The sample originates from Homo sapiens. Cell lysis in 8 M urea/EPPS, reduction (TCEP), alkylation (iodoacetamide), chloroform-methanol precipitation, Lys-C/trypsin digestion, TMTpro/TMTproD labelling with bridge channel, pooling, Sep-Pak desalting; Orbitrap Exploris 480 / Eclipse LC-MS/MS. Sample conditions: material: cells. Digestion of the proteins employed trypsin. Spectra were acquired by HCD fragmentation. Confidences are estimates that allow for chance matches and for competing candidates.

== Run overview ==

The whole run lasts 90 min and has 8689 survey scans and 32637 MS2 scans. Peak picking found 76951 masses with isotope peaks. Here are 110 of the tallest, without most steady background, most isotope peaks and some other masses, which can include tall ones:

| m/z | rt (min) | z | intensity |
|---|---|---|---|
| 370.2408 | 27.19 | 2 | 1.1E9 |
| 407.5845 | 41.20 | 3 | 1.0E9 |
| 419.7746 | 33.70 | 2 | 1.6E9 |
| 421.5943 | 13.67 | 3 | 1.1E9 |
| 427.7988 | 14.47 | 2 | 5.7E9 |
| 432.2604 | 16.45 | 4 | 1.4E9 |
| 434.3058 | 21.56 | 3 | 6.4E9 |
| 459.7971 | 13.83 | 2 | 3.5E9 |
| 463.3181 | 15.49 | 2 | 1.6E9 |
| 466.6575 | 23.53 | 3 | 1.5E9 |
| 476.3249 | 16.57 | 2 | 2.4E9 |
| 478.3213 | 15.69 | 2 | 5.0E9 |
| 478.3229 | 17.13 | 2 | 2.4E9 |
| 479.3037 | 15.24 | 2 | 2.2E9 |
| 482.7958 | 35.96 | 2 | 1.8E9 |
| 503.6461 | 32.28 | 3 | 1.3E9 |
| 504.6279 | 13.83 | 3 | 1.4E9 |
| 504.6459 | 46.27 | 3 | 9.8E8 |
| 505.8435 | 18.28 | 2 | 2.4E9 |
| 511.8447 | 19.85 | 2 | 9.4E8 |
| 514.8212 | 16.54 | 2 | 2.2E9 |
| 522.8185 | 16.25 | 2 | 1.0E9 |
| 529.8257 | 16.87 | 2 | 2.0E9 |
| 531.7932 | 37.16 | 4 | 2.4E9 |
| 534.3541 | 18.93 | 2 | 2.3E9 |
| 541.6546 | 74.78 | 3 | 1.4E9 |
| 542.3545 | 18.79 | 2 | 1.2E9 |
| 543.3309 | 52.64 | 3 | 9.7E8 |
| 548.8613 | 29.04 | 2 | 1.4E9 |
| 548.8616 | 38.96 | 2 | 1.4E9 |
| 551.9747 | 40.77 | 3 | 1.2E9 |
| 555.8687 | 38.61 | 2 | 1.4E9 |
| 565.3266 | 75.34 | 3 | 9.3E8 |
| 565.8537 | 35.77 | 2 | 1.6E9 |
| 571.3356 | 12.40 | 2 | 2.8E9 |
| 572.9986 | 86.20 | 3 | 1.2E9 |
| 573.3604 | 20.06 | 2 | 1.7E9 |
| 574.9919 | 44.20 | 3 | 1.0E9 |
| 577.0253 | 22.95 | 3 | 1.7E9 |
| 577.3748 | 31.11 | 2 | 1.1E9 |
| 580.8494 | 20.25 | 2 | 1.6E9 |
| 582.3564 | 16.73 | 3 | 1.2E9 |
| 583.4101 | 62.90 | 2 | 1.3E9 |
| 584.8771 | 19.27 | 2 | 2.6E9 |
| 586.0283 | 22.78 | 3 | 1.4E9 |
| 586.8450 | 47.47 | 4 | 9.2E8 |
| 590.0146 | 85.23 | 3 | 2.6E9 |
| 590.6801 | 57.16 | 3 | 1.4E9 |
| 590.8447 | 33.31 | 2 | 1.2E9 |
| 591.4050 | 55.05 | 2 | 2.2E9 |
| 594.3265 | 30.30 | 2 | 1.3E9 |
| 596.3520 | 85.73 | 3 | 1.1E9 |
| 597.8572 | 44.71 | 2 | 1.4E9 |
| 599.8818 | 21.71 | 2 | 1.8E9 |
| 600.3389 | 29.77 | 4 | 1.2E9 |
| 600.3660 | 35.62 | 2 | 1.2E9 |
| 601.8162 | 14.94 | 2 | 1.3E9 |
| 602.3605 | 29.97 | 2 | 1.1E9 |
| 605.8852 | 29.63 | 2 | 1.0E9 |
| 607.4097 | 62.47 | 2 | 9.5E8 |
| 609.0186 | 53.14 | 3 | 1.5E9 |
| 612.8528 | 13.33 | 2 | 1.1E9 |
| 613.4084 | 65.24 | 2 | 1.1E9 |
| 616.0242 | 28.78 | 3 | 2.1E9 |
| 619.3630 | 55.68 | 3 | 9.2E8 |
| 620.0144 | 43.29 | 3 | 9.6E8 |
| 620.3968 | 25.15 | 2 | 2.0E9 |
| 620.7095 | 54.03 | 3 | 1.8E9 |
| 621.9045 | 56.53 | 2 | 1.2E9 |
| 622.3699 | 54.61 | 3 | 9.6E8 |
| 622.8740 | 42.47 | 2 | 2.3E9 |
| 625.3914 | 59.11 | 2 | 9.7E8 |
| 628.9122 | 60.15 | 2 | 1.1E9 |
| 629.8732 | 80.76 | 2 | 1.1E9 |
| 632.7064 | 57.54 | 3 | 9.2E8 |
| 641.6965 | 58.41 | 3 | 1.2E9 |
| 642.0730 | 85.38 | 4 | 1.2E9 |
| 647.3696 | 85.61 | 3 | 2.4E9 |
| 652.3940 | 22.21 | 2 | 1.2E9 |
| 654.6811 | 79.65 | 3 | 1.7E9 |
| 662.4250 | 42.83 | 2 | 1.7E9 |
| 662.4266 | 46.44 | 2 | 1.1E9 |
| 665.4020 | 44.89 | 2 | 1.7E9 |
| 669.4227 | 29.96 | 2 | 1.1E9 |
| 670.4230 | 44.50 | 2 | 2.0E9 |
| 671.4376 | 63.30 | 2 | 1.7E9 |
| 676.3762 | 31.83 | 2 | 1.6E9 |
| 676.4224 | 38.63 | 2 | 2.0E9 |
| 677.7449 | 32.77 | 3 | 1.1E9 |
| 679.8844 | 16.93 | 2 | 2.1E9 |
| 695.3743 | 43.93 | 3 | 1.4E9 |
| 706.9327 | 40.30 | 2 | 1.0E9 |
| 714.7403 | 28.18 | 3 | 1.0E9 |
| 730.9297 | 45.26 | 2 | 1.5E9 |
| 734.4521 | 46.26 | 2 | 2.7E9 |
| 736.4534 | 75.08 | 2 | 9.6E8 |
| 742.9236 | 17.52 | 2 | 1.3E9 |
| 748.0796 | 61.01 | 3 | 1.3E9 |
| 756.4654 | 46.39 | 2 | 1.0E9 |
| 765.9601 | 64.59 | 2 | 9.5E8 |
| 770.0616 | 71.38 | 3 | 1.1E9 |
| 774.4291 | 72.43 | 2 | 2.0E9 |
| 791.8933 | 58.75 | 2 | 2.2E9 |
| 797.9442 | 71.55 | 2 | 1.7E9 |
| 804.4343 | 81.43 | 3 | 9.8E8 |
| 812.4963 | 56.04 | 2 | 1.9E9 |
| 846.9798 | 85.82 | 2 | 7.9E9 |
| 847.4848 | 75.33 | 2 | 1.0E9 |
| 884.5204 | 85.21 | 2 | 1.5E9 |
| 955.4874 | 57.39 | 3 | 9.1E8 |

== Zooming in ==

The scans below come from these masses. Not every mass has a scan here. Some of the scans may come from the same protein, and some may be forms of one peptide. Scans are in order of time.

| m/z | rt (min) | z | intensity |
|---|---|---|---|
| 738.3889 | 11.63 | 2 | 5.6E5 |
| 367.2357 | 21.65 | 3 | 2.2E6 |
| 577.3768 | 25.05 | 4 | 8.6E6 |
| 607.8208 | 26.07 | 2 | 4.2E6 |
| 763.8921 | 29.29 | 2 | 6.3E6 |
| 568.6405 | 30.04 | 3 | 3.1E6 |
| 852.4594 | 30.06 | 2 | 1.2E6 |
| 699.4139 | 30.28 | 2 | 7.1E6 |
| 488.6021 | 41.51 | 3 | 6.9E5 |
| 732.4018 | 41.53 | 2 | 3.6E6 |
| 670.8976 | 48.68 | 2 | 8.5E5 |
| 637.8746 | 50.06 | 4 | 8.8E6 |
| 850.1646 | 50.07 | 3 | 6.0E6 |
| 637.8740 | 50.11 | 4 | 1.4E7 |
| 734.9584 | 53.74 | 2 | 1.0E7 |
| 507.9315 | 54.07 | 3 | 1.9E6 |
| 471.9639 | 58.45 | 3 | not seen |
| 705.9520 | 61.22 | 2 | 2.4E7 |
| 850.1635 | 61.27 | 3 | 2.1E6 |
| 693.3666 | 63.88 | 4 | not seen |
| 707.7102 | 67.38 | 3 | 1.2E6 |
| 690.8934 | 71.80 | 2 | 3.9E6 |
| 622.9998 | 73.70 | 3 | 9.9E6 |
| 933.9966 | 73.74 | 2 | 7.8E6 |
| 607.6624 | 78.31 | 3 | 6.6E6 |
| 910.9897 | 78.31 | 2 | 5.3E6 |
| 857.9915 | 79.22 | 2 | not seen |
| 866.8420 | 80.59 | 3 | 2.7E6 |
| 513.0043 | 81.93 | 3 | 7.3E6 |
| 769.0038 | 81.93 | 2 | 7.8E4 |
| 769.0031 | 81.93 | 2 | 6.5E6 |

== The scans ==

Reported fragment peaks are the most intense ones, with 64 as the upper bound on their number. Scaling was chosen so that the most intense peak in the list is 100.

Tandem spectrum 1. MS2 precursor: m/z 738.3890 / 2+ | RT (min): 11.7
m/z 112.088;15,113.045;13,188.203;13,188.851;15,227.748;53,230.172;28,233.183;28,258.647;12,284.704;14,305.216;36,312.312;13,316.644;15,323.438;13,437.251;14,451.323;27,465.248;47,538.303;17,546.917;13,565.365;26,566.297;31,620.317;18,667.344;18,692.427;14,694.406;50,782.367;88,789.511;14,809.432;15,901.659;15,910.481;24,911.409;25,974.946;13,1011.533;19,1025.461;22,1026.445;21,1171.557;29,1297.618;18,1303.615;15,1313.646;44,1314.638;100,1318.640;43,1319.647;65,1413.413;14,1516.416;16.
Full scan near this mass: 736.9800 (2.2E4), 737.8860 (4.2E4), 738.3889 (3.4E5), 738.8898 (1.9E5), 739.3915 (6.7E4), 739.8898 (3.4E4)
Putative IDs: {"(+304.21)-C(+57.02)TTDENK(+304.21)": 0.99}
From: H/ACA ribonucleoprotein complex subunit 1 (GAR1, Q9NY12)
What each peak is:
305.216  tag ion
437.251  a1
451.323  y1
465.248  b1
538.303  a2
565.365  y2
566.297  b2
667.344  b3
694.406  y3
782.367  b4
809.432  y4
910.481  y5
911.409  b5
1011.533  y6
1025.461  b6

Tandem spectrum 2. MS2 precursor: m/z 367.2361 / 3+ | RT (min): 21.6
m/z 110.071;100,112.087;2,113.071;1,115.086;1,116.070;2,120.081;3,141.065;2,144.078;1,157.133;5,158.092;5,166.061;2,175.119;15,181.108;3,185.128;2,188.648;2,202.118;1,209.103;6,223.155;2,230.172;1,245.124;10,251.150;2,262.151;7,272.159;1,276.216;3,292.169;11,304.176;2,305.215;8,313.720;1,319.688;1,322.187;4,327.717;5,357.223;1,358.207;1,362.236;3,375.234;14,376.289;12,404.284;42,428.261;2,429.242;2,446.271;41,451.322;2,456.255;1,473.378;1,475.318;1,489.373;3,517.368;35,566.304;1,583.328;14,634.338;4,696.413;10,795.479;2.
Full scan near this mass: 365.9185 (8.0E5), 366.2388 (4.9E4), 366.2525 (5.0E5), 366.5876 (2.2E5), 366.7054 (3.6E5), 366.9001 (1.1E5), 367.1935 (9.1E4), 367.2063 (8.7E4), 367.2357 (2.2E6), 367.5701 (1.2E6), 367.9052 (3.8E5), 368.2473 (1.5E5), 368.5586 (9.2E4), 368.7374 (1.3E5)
Putative IDs: {"(+304.21)-VLHAISR": 0.99}
From: E3 ubiquitin-protein ligase TRIP12 (TRIP12, Q14669)
What each peak is:
110.071  Imm-H
112.087  Imm-R-NH3
157.133  AI-CO internal
158.092  y1-NH3
175.119  y1
181.108  HA-CO internal
185.128  AI internal
209.103  HA internal
223.155  LH-CO internal
245.124  y2-NH3
251.150  LH internal
262.151  y2
272.159  AIS internal
292.169  y5 2+
305.215  tag ion
322.187  LHA internal
327.717  b3 2+
357.223  y3-H2O
358.207  y3-NH3
375.234  y3
376.289  a1
404.284  b1
428.261  y4-H2O
429.242  y4-NH3
446.271  y4
489.373  a2
517.368  b2
566.304  y5-NH3
583.328  y5
696.413  y6

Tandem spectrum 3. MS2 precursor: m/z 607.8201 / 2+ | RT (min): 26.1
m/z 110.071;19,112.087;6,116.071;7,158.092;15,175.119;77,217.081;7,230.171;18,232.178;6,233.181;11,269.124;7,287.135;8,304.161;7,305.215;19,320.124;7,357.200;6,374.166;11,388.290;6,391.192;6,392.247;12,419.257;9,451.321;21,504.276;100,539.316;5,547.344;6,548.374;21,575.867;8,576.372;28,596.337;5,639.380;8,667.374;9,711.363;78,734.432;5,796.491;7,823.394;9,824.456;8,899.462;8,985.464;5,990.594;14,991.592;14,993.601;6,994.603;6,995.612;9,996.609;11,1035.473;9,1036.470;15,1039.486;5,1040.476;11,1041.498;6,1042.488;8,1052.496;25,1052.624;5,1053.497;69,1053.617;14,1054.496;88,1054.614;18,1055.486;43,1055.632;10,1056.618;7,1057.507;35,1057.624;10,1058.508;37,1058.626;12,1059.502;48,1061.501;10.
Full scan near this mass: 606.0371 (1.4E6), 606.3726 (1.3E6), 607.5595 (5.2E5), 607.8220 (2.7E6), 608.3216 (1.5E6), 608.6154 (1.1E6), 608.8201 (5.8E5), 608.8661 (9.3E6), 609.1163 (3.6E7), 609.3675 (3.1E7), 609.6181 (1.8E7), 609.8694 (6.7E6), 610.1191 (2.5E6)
Putative IDs: {"(+304.21)-SFGDISER": 0.99}
From: Polypeptide N-acetylgalactosaminyltransferase 6 (GALNT6, Q8NCL4)
What each peak is:
112.087  Imm-R-NH3
158.092  y1-NH3
175.119  y1
287.135  y2-NH3
304.161  y2
305.215  tag ion
320.124  FGD internal
374.166  y3-NH3
391.192  y3
392.247  b1
504.276  y4
539.316  b2
596.337  b3
711.363  b4
823.394  y7
824.456  b5

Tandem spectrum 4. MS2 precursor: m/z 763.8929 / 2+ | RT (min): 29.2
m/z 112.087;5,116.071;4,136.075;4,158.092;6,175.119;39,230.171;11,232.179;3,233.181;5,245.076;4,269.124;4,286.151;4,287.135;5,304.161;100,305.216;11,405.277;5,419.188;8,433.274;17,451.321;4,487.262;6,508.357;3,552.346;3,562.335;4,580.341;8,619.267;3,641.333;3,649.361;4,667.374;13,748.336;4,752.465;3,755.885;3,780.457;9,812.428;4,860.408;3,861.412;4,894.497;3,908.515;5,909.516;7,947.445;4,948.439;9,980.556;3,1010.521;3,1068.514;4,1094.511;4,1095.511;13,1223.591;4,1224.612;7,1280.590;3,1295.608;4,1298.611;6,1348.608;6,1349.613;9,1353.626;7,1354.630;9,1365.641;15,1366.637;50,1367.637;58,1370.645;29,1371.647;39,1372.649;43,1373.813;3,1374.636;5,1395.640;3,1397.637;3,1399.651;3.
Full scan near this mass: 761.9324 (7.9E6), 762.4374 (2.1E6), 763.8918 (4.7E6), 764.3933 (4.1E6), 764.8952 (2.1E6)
Putative IDs: {"(+304.21)-QFSIQAEDER": 0.99}
From: E3 ubiquitin-protein ligase TRIP12 (TRIP12, Q14669)
What each peak is:
112.087  Imm-R-NH3
158.092  y1-NH3
175.119  y1
286.151  y2-H2O
287.135  y2-NH3
304.161  y2
305.216  tag ion
405.277  a1
419.188  y3
433.274  b1
552.346  a2
562.335  b2-H2O
580.341  b2
619.267  y5
649.361  b3-H2O
667.374  b3
752.465  a4
780.457  b4
860.408  y7
908.515  b5
947.445  y8
1094.511  y9

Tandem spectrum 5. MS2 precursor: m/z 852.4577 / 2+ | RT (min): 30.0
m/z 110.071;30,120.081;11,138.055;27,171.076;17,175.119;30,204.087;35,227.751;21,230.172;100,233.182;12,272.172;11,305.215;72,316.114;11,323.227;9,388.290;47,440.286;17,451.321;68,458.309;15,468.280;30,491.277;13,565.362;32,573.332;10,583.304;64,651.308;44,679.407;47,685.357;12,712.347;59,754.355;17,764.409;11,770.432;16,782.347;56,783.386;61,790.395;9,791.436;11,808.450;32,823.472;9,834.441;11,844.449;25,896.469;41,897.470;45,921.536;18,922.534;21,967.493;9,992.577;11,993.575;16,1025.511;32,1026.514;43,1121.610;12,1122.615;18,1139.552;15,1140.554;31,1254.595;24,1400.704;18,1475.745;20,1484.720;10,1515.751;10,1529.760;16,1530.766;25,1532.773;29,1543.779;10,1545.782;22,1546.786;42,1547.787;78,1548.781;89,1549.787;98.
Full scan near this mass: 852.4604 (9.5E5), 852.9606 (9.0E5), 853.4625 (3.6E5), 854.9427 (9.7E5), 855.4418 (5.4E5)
Putative IDs: {"(+304.21)-YDEALENNK(+304.21)": 0.99}
From: Ninein (NIN, Q8N4C6)
What each peak is:
305.215  tag ion
316.114  DEA internal
440.286  a1
451.321  y1
468.280  b1
565.362  y2
583.304  b2
679.407  y3
712.347  b3
783.386  b4
808.450  y4
896.469  b5
897.470  b5 isotope
921.536  y5
922.534  y5 isotope
992.577  y6
1025.511  b6
1121.610  y7
1139.552  b7

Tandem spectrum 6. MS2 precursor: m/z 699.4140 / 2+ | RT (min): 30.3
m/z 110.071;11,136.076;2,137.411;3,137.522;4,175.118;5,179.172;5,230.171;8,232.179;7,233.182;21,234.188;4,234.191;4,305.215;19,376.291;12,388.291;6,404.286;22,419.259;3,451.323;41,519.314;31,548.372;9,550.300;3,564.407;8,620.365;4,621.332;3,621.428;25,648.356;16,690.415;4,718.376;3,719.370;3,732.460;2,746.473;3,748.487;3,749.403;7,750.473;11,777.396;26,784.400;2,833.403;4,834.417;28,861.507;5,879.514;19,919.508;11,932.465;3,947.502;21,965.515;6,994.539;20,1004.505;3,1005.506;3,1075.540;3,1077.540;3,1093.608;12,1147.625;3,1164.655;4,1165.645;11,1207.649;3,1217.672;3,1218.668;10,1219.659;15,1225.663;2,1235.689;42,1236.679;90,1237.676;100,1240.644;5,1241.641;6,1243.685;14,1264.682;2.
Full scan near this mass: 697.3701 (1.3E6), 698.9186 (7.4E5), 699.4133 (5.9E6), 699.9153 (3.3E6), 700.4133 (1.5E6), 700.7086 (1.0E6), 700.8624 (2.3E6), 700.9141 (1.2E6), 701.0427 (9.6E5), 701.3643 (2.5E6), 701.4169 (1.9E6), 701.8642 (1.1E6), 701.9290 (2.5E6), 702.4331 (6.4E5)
Putative IDs: {"(+304.21)-VDEEGLK(+304.21)": 0.99}
From: Protein S100-A2 (S100A2, P29034)
What each peak is:
305.215  tag ion
376.291  a1
404.286  b1
451.323  y1
519.314  b2
564.407  y2
620.365  a3
621.428  y3
648.356  b3
690.415  parent-H2O 2+
732.460  y4-H2O
749.403  a4
750.473  y4
777.396  b4
834.417  b5
861.507  y5-H2O
879.514  y5
919.508  a6
947.502  b6
994.539  y6

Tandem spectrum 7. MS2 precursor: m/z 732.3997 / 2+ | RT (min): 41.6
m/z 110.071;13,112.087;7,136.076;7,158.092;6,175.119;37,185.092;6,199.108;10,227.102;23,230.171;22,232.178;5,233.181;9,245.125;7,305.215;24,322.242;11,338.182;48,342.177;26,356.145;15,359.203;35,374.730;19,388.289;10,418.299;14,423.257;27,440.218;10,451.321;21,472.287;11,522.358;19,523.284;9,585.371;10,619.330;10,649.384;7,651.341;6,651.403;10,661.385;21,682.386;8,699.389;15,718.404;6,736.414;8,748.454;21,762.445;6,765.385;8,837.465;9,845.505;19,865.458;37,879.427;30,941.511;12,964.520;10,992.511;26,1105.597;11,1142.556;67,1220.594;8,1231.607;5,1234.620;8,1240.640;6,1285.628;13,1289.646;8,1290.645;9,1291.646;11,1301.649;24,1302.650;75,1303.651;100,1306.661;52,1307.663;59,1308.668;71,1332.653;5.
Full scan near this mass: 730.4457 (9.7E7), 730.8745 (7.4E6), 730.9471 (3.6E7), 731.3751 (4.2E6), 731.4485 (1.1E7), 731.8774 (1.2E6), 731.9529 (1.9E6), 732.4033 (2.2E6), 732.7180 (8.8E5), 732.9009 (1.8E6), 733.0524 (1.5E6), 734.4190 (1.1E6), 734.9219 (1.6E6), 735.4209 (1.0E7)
Putative IDs: {"(+304.21)-W(+31.99)QNNLLPSR": 0.90}
From: Small ribosomal subunit protein uS8 (RPS15A, P62244)
What each peak is:
112.087  Imm-R-NH3
158.092  y1-NH3
175.119  y1
245.125  y2-NH3
305.215  tag ion
342.177  y3-NH3
359.203  y3
472.287  y4
523.284  b1
585.371  y5
651.341  b2
682.386  y6-NH3
765.385  b3
879.427  b4
941.511  y8
964.520  a5
992.511  b5
1105.597  b6

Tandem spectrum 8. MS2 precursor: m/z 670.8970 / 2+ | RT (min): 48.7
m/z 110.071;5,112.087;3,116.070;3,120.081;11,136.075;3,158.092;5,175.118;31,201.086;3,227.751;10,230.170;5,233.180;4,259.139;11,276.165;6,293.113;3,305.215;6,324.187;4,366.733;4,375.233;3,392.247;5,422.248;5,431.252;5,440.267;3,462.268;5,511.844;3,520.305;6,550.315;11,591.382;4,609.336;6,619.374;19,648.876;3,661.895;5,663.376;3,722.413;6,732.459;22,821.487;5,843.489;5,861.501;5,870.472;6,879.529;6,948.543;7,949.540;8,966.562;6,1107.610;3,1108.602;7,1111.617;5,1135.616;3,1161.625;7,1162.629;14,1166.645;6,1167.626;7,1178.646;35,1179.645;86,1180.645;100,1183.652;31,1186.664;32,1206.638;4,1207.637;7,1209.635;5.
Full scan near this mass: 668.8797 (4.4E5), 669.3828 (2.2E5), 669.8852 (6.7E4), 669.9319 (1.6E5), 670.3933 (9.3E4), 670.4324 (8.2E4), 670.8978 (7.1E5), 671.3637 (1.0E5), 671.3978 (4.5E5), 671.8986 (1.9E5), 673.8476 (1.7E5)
Putative IDs: {"(+304.21)-SQVLFSVTR": 0.99}
From: Chondroitin sulfate proteoglycan 4 (CSPG4, Q6UVK1)
What each peak is:
112.087  Imm-R-NH3
120.081  Imm-F
158.092  y1-NH3
175.118  y1
259.139  y2-NH3
276.165  y2
305.215  tag ion
375.233  y3
392.247  b1
462.268  y4
520.305  b2
591.382  a3
609.336  y5
619.374  b3
661.895  parent-H2O 2+
722.413  y6
732.459  b4
821.487  y7
879.529  b5
948.543  b6-H2O
949.540  y8
966.562  b6

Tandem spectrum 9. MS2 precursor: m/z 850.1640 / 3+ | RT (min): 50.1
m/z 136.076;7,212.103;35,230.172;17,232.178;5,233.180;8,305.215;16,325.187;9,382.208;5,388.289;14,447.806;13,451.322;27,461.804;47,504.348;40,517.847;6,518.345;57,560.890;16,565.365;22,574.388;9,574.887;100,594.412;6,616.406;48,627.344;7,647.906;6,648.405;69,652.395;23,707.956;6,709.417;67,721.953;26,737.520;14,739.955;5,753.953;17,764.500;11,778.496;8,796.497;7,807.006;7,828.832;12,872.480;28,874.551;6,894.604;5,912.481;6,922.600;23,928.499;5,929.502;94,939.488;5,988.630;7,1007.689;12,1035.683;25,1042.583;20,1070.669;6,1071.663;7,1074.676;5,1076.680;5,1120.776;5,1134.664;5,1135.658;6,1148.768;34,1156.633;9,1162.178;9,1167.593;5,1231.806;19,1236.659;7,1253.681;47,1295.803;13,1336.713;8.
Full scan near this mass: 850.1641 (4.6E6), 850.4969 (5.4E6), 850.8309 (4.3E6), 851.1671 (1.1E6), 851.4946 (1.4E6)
Putative IDs: {"(+304.21)-K(+304.21)GQILM(+15.99)PNIGYGSNK(+304.21)": 0.99}
From: Large ribosomal subunit protein eL32 (RPL32, P62910)
What each peak is:
136.076  Imm-Y
212.103  PN internal
305.215  tag ion
325.187  PNI internal
382.208  PNIG internal
451.322  y1
461.804  b3 2+
518.345  b4 2+
565.365  y2
574.887  b5 2+
627.344  y9 2+
648.405  b6 2+
652.395  y3
709.417  y4
737.520  b1
753.953  b8 2+
828.832  parent-CH4SO 3+
872.480  y5
894.604  a3
912.481  y6-NH3
922.600  b3
929.502  y6
1007.689  a4
1035.683  b4
1042.583  y7
1120.776  a5
1148.768  b5
1156.633  y8
1231.806  b6-CH4SO
1236.659  y9-NH3
1253.681  y9
1295.803  b6
1336.713  y10-CH4SO

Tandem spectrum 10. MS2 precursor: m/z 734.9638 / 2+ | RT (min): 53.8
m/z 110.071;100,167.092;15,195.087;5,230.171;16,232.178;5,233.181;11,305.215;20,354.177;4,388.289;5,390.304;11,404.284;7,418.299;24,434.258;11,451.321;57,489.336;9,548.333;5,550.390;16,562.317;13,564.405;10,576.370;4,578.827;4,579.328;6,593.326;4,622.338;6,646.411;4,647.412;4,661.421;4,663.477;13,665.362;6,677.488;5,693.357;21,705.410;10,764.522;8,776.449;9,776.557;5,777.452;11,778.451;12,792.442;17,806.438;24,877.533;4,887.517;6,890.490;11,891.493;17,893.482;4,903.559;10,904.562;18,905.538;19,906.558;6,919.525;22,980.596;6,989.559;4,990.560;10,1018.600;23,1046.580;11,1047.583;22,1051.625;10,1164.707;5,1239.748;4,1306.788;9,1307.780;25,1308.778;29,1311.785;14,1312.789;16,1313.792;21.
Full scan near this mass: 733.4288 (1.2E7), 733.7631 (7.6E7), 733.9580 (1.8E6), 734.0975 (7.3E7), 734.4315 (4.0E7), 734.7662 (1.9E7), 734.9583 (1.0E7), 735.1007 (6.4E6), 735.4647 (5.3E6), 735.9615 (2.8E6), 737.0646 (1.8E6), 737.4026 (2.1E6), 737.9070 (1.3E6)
Putative IDs: {"(+304.21)-EQMILVK(+304.21)": 0.90}
From: Conserved oligomeric Golgi complex subunit 7 (COG7, P83436)
What each peak is:
305.215  tag ion
434.258  b1
451.321  y1
550.390  y2
562.317  b2
663.477  y3
665.362  a3
693.357  b3
776.557  y4
778.451  a4
806.438  b4
919.525  b5
1018.600  b6

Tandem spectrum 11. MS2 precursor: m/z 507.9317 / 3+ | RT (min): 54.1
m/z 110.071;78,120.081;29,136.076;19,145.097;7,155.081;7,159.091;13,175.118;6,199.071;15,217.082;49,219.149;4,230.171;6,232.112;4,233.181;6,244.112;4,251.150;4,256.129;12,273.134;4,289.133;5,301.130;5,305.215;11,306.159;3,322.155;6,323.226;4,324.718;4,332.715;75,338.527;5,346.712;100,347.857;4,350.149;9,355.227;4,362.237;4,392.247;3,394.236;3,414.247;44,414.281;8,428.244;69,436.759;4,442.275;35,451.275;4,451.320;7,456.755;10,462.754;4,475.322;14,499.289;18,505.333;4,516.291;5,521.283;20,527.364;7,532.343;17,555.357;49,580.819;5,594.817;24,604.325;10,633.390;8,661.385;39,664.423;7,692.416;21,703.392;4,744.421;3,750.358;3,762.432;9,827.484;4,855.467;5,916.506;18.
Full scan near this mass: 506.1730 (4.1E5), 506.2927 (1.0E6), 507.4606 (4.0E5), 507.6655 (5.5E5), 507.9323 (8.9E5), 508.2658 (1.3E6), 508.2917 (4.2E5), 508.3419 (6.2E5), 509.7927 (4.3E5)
Putative IDs: {"(+304.21)-HLHYWFVES": 0.95}
From: Lysosomal protective protein (CTSA, P10619)
What each peak is:
110.071  Imm-H
120.081  Imm-F
136.076  Imm-Y
159.091  Imm-W
217.082  y2-H2O
251.150  LH internal
273.134  HY-CO internal
301.130  HY internal
305.215  tag ion
322.155  YW-CO internal
346.712  b3 2+
350.149  YW internal
414.281  a1
428.244  b4 2+
442.275  b1
521.283  b5 2+
527.364  a2
555.357  b2
594.817  b6 2+
664.423  a3
692.416  b3

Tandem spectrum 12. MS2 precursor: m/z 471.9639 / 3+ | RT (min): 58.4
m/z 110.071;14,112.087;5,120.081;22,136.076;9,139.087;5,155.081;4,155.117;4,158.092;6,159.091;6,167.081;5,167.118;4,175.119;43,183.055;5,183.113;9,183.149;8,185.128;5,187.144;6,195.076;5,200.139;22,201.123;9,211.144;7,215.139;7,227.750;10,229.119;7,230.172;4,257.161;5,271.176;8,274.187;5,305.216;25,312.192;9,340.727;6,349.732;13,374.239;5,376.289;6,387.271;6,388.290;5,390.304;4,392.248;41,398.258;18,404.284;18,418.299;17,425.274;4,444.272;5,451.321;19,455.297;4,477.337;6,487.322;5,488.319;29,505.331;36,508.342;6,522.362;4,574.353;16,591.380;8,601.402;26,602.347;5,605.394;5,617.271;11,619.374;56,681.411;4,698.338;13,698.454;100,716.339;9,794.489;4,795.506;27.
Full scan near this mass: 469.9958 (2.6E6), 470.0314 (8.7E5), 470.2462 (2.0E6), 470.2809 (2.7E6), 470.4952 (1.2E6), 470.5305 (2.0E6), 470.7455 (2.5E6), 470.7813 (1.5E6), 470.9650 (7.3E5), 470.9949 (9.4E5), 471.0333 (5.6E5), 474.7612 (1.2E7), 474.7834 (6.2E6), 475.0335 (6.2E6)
Putative IDs: {"(+304.21)-SLNPPLTIVR": 0.99}
From: E3 ubiquitin-protein ligase TRIP12 (TRIP12, Q14669)
What each peak is:
112.087  Imm-R-NH3
158.092  y1-NH3
175.119  y1
183.149  PL-CO internal
187.144  LT-CO internal
211.144  PL internal
215.139  LT internal
257.161  y2-NH3
274.187  y2
305.216  tag ion
312.192  PLT internal
340.727  y6-H2O 2+
349.732  y6 2+
387.271  y3
392.248  b1
398.258  y7 2+
425.274  PLTI internal
477.337  a2
487.322  b2-H2O
488.319  y4
505.331  b2
591.380  a3
601.402  y5
602.347  b3-NH3
619.374  b3
698.454  y6
795.506  y7

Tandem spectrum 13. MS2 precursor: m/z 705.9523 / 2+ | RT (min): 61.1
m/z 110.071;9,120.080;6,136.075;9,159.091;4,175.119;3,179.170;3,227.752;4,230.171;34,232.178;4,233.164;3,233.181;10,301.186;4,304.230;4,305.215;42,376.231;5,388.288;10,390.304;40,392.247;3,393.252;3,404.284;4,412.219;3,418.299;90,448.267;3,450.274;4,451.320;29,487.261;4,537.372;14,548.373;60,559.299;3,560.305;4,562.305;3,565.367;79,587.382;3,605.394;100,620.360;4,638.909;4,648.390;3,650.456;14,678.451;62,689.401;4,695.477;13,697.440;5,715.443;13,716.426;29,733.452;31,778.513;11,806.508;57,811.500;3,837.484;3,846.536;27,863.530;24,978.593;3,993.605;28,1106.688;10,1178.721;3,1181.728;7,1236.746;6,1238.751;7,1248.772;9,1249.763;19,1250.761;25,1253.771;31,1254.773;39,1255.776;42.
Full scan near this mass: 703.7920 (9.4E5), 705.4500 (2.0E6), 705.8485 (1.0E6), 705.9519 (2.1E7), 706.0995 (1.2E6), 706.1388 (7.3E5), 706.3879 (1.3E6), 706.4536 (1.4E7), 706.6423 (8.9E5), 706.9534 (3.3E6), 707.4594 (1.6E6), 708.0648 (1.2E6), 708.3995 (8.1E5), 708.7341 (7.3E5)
Putative IDs: {"(+304.21)-LFLQGPK(+304.21)": 0.99}
From: Pyruvate carboxylase, mitochondrial (PC, P11498)
What each peak is:
120.080  Imm-F
305.215  tag ion
390.304  a1
418.299  b1
451.320  y1
537.372  a2
548.373  y2
565.367  b2
587.382  y3-H2O
605.394  y3
650.456  a3
678.451  b3
697.440  parent-NH3 2+
715.443  y4-H2O
716.426  y4-NH3
733.452  y4
778.513  a4
806.508  b4
846.536  y5
863.530  b5
993.605  y6

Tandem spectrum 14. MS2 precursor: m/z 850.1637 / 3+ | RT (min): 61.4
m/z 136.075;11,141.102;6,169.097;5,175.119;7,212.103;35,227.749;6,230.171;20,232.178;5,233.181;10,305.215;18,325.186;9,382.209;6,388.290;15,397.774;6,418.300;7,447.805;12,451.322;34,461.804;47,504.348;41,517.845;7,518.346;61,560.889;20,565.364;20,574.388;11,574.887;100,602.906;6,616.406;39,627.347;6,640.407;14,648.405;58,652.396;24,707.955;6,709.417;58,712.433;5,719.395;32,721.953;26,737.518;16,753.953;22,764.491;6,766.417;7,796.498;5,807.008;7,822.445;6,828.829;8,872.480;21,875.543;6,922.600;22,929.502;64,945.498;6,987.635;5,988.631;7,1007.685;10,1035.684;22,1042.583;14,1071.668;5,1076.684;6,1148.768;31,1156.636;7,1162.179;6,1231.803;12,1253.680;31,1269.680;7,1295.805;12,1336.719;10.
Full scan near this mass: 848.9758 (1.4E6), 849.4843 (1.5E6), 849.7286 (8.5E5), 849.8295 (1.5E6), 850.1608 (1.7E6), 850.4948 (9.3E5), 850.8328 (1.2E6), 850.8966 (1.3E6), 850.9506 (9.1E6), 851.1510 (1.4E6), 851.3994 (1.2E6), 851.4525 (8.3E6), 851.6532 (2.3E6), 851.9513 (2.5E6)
The same precursor as scan 9, but 11 min later. Recurring here: scan 9's y3, y4, y5, y6, y7, y8, y9 and y9 2+.
Putative IDs: {"(+304.21)-K(+304.21)GQILM(+15.99)PNIGYGSNK(+304.21)": 0.99}
From: Large ribosomal subunit protein eL32 (RPL32, P62910)
What each peak is:
136.075  Imm-Y
212.103  PN internal
305.215  tag ion
325.186  PNI internal
382.209  PNIG internal
397.774  b2 2+
451.322  y1
461.804  b3 2+
518.346  b4 2+
565.364  y2
574.887  b5 2+
627.347  y9 2+
648.405  b6 2+
652.396  y3
709.417  y4
737.518  b1
753.953  b8 2+
828.829  parent-CH4SO 3+
872.480  y5
922.600  b3
929.502  y6
1007.685  a4
1035.684  b4
1042.583  y7
1148.768  b5
1156.636  y8
1231.803  b6-CH4SO
1253.680  y9
1295.805  b6
1336.719  y10-CH4SO

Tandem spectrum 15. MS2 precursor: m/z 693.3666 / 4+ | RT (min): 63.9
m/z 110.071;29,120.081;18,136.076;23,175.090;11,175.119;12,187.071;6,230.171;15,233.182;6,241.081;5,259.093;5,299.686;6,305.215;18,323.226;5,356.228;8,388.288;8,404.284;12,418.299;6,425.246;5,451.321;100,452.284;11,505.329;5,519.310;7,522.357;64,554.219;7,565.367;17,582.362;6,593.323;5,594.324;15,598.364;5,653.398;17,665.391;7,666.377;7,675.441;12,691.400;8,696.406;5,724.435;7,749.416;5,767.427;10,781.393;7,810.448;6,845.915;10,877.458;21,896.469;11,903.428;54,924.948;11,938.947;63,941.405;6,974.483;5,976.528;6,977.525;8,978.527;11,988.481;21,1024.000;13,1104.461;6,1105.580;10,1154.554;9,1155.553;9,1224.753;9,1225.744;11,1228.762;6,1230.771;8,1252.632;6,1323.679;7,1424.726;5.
Putative IDs: {"(+304.21)-VTGEADVEFATHEDAVAAMAK(+304.21)": 0.90}
From: Heterogeneous nuclear ribonucleoprotein H2 (HNRNPH2, P55795)
What each peak is:
110.071  Imm-H
120.081  Imm-F
187.071  GE internal
305.215  tag ion
404.284  b1
451.321  y1
505.329  b2
522.357  y2
653.398  y3
691.400  b4
724.435  y4
781.393  b12 2+
845.915  b13 2+
877.458  b6
903.428  b14 2+
938.947  b15 2+
976.528  b7
988.481  b16 2+
1024.000  b17 2+
1105.580  b8
1252.632  b9
1323.679  b10
1424.726  b11

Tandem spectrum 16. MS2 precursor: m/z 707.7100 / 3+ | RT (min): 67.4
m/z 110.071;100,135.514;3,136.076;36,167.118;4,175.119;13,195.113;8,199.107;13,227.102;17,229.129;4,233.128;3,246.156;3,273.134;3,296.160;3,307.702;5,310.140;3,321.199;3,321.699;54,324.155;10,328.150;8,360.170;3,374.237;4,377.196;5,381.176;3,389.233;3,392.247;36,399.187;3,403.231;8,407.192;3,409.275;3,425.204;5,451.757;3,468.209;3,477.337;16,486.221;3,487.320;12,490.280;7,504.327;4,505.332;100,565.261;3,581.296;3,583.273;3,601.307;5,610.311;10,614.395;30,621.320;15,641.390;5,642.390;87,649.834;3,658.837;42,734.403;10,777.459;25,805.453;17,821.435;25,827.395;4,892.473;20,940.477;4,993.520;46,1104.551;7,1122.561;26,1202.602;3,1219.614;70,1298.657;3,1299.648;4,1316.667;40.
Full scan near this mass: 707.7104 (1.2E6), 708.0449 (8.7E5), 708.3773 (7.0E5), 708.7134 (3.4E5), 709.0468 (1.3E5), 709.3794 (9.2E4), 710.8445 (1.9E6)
Putative IDs: {"(+304.21)-SIHYPPETASIMLMAR": 0.99}
From: Protein-lysine N-trimethyltransferase SMYD5 (SMYD5, Q6GMV2)
What each peak is:
110.071  Imm-H
136.076  Imm-Y
167.118  PP-CO internal
175.119  y1
195.113  PP internal
199.107  PE-CO internal
227.102  PE internal
229.129  y2-NH3
246.156  y2
310.140  PET-H2O internal
321.699  b3 2+
324.155  PPE internal
328.150  PET internal
360.170  y3-NH3
377.196  y3
392.247  b1
399.187  PETA internal
403.231  b4 2+
425.204  PPET internal
451.757  b5 2+
477.337  a2
486.221  PETAS internal
487.320  b2-H2O
490.280  y4
505.332  b2
583.273  PPETAS internal
601.307  y11-H2O 2+
610.311  y11 2+
614.395  a3
621.320  y5
642.390  b3
649.834  y12-H2O 2+
658.837  y12 2+
734.403  y6
777.459  a4
805.453  b4
821.435  y7
892.473  y8
993.520  y9
1104.551  y10-H2O
1122.561  y10
1219.614  y11
1298.657  y12-H2O
1299.648  y12-NH3
1316.667  y12

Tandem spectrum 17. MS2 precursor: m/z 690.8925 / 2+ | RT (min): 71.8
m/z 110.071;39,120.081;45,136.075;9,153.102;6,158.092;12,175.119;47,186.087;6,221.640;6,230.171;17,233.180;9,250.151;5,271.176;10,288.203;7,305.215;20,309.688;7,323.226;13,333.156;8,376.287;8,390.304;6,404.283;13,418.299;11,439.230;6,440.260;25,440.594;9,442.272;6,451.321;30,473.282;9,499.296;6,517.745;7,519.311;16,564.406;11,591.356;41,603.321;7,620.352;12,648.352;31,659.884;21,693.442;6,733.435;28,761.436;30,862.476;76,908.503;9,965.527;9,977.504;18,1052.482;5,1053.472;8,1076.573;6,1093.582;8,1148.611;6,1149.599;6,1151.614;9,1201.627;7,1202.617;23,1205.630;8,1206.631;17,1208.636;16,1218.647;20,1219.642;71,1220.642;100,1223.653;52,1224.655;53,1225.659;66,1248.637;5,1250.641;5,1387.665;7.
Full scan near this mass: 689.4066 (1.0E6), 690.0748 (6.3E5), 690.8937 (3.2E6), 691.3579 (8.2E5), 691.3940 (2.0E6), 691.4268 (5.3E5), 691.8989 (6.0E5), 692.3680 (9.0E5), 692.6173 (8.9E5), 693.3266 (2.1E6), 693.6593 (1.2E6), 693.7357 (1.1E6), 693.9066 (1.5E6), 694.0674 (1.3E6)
Putative IDs: {"(+304.21)-VDEIFGQLR": 0.99}
From: H/ACA ribonucleoprotein complex subunit 1 (GAR1, Q9NY12)
What each peak is:
120.081  Imm-F
158.092  y1-NH3
175.119  y1
271.176  y2-NH3
288.203  y2
305.215  tag ion
333.156  FGQ internal
376.287  a1
404.283  b1
473.282  y4
519.311  b2
603.321  y5-NH3
620.352  y5
648.352  b3
733.435  y6
761.436  b4
862.476  y7
908.503  b5
965.527  b6
977.504  y8
1093.582  b7

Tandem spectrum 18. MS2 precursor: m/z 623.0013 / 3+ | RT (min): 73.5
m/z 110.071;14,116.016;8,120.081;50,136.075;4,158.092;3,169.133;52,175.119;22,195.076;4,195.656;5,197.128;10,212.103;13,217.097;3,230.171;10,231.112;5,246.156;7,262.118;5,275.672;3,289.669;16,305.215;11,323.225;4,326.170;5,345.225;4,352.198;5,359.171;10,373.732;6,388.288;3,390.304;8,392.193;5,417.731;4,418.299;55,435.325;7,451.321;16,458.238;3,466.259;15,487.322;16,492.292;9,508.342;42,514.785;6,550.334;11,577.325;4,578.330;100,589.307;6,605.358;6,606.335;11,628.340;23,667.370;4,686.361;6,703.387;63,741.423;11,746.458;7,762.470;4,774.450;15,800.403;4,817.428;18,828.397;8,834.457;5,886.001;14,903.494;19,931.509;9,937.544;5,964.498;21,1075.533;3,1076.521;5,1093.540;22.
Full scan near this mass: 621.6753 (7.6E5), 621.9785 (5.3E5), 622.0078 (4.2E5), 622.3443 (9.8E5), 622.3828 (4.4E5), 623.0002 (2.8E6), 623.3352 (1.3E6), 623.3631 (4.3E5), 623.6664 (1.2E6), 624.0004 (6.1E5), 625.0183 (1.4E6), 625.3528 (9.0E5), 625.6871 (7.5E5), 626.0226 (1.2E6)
Putative IDs: {"(+304.21)-IC(+57.02)PVEFNPNFVAR": 0.99}
From: Multifunctional methyltransferase subunit TRM112-like protein (TRMT112, Q9UI30)
What each peak is:
120.081  Imm-F
158.092  y1-NH3
169.133  PV-CO internal
175.119  y1
197.128  PV internal
212.103  NP internal
246.156  y2
262.118  FN internal
305.215  tag ion
326.170  PVE internal
345.225  y3
352.198  y6 2+
359.171  FNP internal
390.304  a1
418.299  b1
458.238  PNFV internal
492.292  y4
550.334  a2
578.330  b2
589.307  y5-NH3
606.335  y5
686.361  y6-NH3
703.387  y6
746.458  a4
774.450  b4
800.403  y7-NH3
817.428  y7
903.494  b5
964.498  y8
1075.533  y9-H2O
1076.521  y9-NH3
1093.540  y9

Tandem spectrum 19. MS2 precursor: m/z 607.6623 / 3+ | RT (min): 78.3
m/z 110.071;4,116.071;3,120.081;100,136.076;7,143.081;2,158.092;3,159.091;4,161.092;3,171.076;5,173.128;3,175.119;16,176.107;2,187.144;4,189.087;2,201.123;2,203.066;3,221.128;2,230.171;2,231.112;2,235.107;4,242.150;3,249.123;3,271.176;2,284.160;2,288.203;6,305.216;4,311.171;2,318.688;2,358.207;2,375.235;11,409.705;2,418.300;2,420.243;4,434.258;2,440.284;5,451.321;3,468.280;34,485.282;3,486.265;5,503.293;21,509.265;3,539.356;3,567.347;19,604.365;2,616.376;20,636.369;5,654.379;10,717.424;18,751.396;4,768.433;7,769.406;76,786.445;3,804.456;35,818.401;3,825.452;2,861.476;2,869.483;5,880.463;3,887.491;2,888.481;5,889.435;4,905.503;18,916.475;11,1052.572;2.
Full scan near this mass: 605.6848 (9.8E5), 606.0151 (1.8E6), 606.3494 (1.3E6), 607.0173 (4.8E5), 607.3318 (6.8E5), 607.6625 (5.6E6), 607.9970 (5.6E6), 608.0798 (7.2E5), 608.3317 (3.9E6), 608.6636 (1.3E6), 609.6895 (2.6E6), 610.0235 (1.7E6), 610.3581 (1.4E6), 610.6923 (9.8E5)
Putative IDs: {"(+304.21)-YVSDFTSTLQSIR": 0.99}
From: Conserved oligomeric Golgi complex subunit 7 (COG7, P83436)
What each peak is:
120.081  Imm-F
136.076  Imm-Y
158.092  y1-NH3
161.092  TS-CO internal
171.076  TS-H2O internal
173.128  SI-CO internal
175.119  y1
189.087  TS internal
201.123  SI internal
203.066  SD internal
221.128  FT-CO internal
231.112  FT-H2O internal
242.150  LQ internal
249.123  FT internal
271.176  y2-NH3
288.203  y2
305.216  tag ion
358.207  y3-NH3
375.235  y3
440.284  a1
468.280  b1
485.282  y4-H2O
486.265  y4-NH3
503.293  y4
539.356  a2
567.347  b2
616.376  y5
636.369  b3-H2O
654.379  b3
717.424  y6
751.396  b4-H2O
769.406  b4
786.445  y7-H2O
804.456  y7
887.491  y8-H2O
888.481  y8-NH3
905.503  y8
916.475  b5
1052.572  y9

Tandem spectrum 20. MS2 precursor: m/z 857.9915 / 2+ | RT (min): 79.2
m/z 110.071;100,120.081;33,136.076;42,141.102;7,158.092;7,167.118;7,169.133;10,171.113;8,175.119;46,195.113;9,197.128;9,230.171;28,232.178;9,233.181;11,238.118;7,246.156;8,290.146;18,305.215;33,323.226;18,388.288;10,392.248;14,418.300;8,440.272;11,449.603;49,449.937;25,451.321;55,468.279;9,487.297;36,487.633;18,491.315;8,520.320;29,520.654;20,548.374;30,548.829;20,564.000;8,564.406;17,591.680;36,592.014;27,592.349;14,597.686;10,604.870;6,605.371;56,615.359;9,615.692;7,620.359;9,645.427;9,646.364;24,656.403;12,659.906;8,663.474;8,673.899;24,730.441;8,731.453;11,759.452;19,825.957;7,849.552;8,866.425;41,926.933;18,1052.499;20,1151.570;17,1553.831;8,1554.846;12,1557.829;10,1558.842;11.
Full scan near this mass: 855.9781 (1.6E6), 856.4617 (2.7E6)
Putative IDs: {"(+304.21)-SVEMDWVLK(+304.21)": 0.99}
From: Heterogeneous nuclear ribonucleoprotein H2 (HNRNPH2, P55795)
What each peak is:
305.215  tag ion
392.248  b1
451.321  y1
491.315  b2
564.406  y2
620.359  b3
663.474  y3
849.552  y4
866.425  b5
1052.499  b6
1151.570  b7

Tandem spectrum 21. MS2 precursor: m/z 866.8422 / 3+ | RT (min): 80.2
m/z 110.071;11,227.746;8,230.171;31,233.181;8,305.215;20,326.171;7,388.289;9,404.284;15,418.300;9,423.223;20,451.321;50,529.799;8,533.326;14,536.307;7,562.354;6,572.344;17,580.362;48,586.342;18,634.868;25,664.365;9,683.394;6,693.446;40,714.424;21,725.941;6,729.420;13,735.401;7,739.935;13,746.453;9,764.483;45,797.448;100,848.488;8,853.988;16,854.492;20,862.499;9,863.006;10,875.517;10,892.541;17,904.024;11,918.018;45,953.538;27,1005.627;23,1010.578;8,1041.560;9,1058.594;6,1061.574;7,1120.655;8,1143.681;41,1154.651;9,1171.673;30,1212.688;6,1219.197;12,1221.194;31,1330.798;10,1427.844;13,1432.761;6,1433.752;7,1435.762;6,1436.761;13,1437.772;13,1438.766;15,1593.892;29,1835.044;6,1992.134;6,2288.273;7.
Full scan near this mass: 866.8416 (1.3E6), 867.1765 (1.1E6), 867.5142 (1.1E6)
Putative IDs: {"(+304.21)-VEGRPGASLPPLDLQALEK(+304.21)": 0.99}
From: Pyruvate carboxylase, mitochondrial (PC, P11498)
What each peak is:
305.215  tag ion
326.171  PLD internal
404.284  b1
423.223  PPLD internal
451.321  y1
529.799  b8 2+
533.326  b2
536.307  PPLDL internal
562.354  a3
580.362  y2
586.342  b9 2+
634.868  b10 2+
664.365  PPLDLQ internal
683.394  b11 2+
693.446  y3
714.424  y10 2+
729.420  b4-NH3
739.935  b12 2+
746.453  b4
764.483  y4
797.448  b13 2+
853.988  b14 2+
854.492  b14 2+ isotope
875.517  y5-NH3
892.541  y5
918.018  b15 2+
953.538  b16 2+
1005.627  y6
1041.560  b8-NH3
1058.594  b8
1120.655  y7
1143.681  a9
1154.651  b9-NH3
1171.673  b9
1330.798  y9
1427.844  y10
1593.892  b13
1835.044  b15
1992.134  y16-NH3

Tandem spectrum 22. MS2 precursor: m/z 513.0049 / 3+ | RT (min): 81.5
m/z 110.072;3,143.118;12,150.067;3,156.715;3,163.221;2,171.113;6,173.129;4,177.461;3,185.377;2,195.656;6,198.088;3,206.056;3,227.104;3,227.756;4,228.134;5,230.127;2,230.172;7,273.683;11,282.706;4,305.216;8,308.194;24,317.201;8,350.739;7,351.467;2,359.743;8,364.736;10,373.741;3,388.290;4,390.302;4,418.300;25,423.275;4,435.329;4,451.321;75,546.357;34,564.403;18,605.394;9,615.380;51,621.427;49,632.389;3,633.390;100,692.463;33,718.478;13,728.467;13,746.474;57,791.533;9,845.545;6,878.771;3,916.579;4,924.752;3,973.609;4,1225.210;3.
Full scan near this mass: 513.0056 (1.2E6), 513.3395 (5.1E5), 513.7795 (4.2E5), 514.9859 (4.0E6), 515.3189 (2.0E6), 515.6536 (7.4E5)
Putative IDs: {"(+304.21)-LQSIVAGLK(+304.21)": 0.99}
From: Retinoblastoma-like protein 1 (RBL1, P28749)
What each peak is:
143.118  VA-CO internal
171.113  VA internal
228.134  VAG internal
282.706  y2 2+
305.216  tag ion
390.302  a1
418.300  b1
451.321  y1
546.357  b2
564.403  y2
605.394  a3
615.380  b3-H2O
621.427  y3
633.390  b3
692.463  y4
718.478  a4
728.467  b4-H2O
746.474  b4
791.533  y5
845.545  b5
916.579  b6
973.609  b7

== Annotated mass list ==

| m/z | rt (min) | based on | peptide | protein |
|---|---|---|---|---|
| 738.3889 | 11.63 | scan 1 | (+304.21)-C(+57.02)TTDENK(+304.21) | GAR1 |
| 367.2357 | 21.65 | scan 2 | (+304.21)-VLHAISR | TRIP12 |
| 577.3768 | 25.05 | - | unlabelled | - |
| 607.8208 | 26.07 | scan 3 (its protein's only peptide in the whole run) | (+304.21)-SFGDISER | GALNT6 (rests on one peptide) |
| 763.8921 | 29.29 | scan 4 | (+304.21)-QFSIQAEDER | TRIP12 |
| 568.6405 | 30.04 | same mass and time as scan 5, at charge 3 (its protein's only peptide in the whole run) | (+304.21)-YDEALENNK(+304.21) | NIN (rests on one peptide) |
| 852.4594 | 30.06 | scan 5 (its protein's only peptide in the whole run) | (+304.21)-YDEALENNK(+304.21) | NIN (rests on one peptide) |
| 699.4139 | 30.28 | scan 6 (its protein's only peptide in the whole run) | (+304.21)-VDEEGLK(+304.21) | S100A2 (rests on one peptide) |
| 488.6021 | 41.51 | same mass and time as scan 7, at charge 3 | (+304.21)-W(+31.99)QNNLLPSR | RPS15A |
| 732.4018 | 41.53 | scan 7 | (+304.21)-W(+31.99)QNNLLPSR | RPS15A |
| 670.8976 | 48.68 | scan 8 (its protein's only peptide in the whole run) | (+304.21)-SQVLFSVTR | CSPG4 (rests on one peptide) |
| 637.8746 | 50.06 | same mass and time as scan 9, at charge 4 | (+304.21)-K(+304.21)GQILM(+15.99)PNIGYGSNK(+304.21) | RPL32 |
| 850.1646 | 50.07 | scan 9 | (+304.21)-K(+304.21)GQILM(+15.99)PNIGYGSNK(+304.21) | RPL32 |
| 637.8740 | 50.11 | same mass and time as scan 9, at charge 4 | (+304.21)-K(+304.21)GQILM(+15.99)PNIGYGSNK(+304.21) | RPL32 |
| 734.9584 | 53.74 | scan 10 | (+304.21)-EQMILVK(+304.21) | COG7 |
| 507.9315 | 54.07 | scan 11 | (+304.21)-HLHYWFVES | CTSA |
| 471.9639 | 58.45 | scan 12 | (+304.21)-SLNPPLTIVR | TRIP12 |
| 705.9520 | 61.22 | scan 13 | (+304.21)-LFLQGPK(+304.21) | PC |
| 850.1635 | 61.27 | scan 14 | (+304.21)-K(+304.21)GQILM(+15.99)PNIGYGSNK(+304.21) | RPL32 |
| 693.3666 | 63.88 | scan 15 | (+304.21)-VTGEADVEFATHEDAVAAMAK(+304.21) | HNRNPH2 |
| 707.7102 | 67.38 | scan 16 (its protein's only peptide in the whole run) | (+304.21)-SIHYPPETASIMLMAR | SMYD5 (rests on one peptide) |
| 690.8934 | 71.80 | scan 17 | (+304.21)-VDEIFGQLR | GAR1 |
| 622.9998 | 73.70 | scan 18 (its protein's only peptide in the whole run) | (+304.21)-IC(+57.02)PVEFNPNFVAR | TRMT112 (rests on one peptide) |
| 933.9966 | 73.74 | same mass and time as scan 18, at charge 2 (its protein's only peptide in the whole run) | (+304.21)-IC(+57.02)PVEFNPNFVAR | TRMT112 (rests on one peptide) |
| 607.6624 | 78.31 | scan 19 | (+304.21)-YVSDFTSTLQSIR | COG7 |
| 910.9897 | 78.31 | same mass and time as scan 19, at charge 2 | (+304.21)-YVSDFTSTLQSIR | COG7 |
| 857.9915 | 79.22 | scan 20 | (+304.21)-SVEMDWVLK(+304.21) | HNRNPH2 |
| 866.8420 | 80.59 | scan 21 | (+304.21)-VEGRPGASLPPLDLQALEK(+304.21) | PC |
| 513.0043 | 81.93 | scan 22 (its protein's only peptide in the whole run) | (+304.21)-LQSIVAGLK(+304.21) | RBL1 (rests on one peptide) |
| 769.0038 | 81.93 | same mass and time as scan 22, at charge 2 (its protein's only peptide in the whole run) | (+304.21)-LQSIVAGLK(+304.21) | RBL1 (rests on one peptide) |
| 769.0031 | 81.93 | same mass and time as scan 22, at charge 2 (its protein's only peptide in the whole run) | (+304.21)-LQSIVAGLK(+304.21) | RBL1 (rests on one peptide) |

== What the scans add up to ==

- Scans 1 and 17: 2 peptides of H/ACA ribonucleoprotein complex subunit 1 (GAR1, Q9NY12). These scans cover residues 88-94 and 113-121 of its 217 residues.
- Scans 2, 4 and 12: 3 peptides of E3 ubiquitin-protein ligase TRIP12 (TRIP12, Q14669). These scans cover residues 1365-1374, 1477-1483 and 1931-1940 of its 1992 residues.
- Scans 10 and 19: 2 peptides of Conserved oligomeric Golgi complex subunit 7 (COG7, P83436). These scans cover residues 85-91 and 432-444 of its 770 residues.
- Scans 13 and 21: 2 peptides of Pyruvate carboxylase, mitochondrial (PC, P11498). These scans cover residues 974-992 and 1037-1043 of its 1178 residues.
- Scans 15 and 20: 2 peptides of Heterogeneous nuclear ribonucleoprotein H2 (HNRNPH2, P55795). These scans cover residues 90-98 and 327-347 of its 449 residues.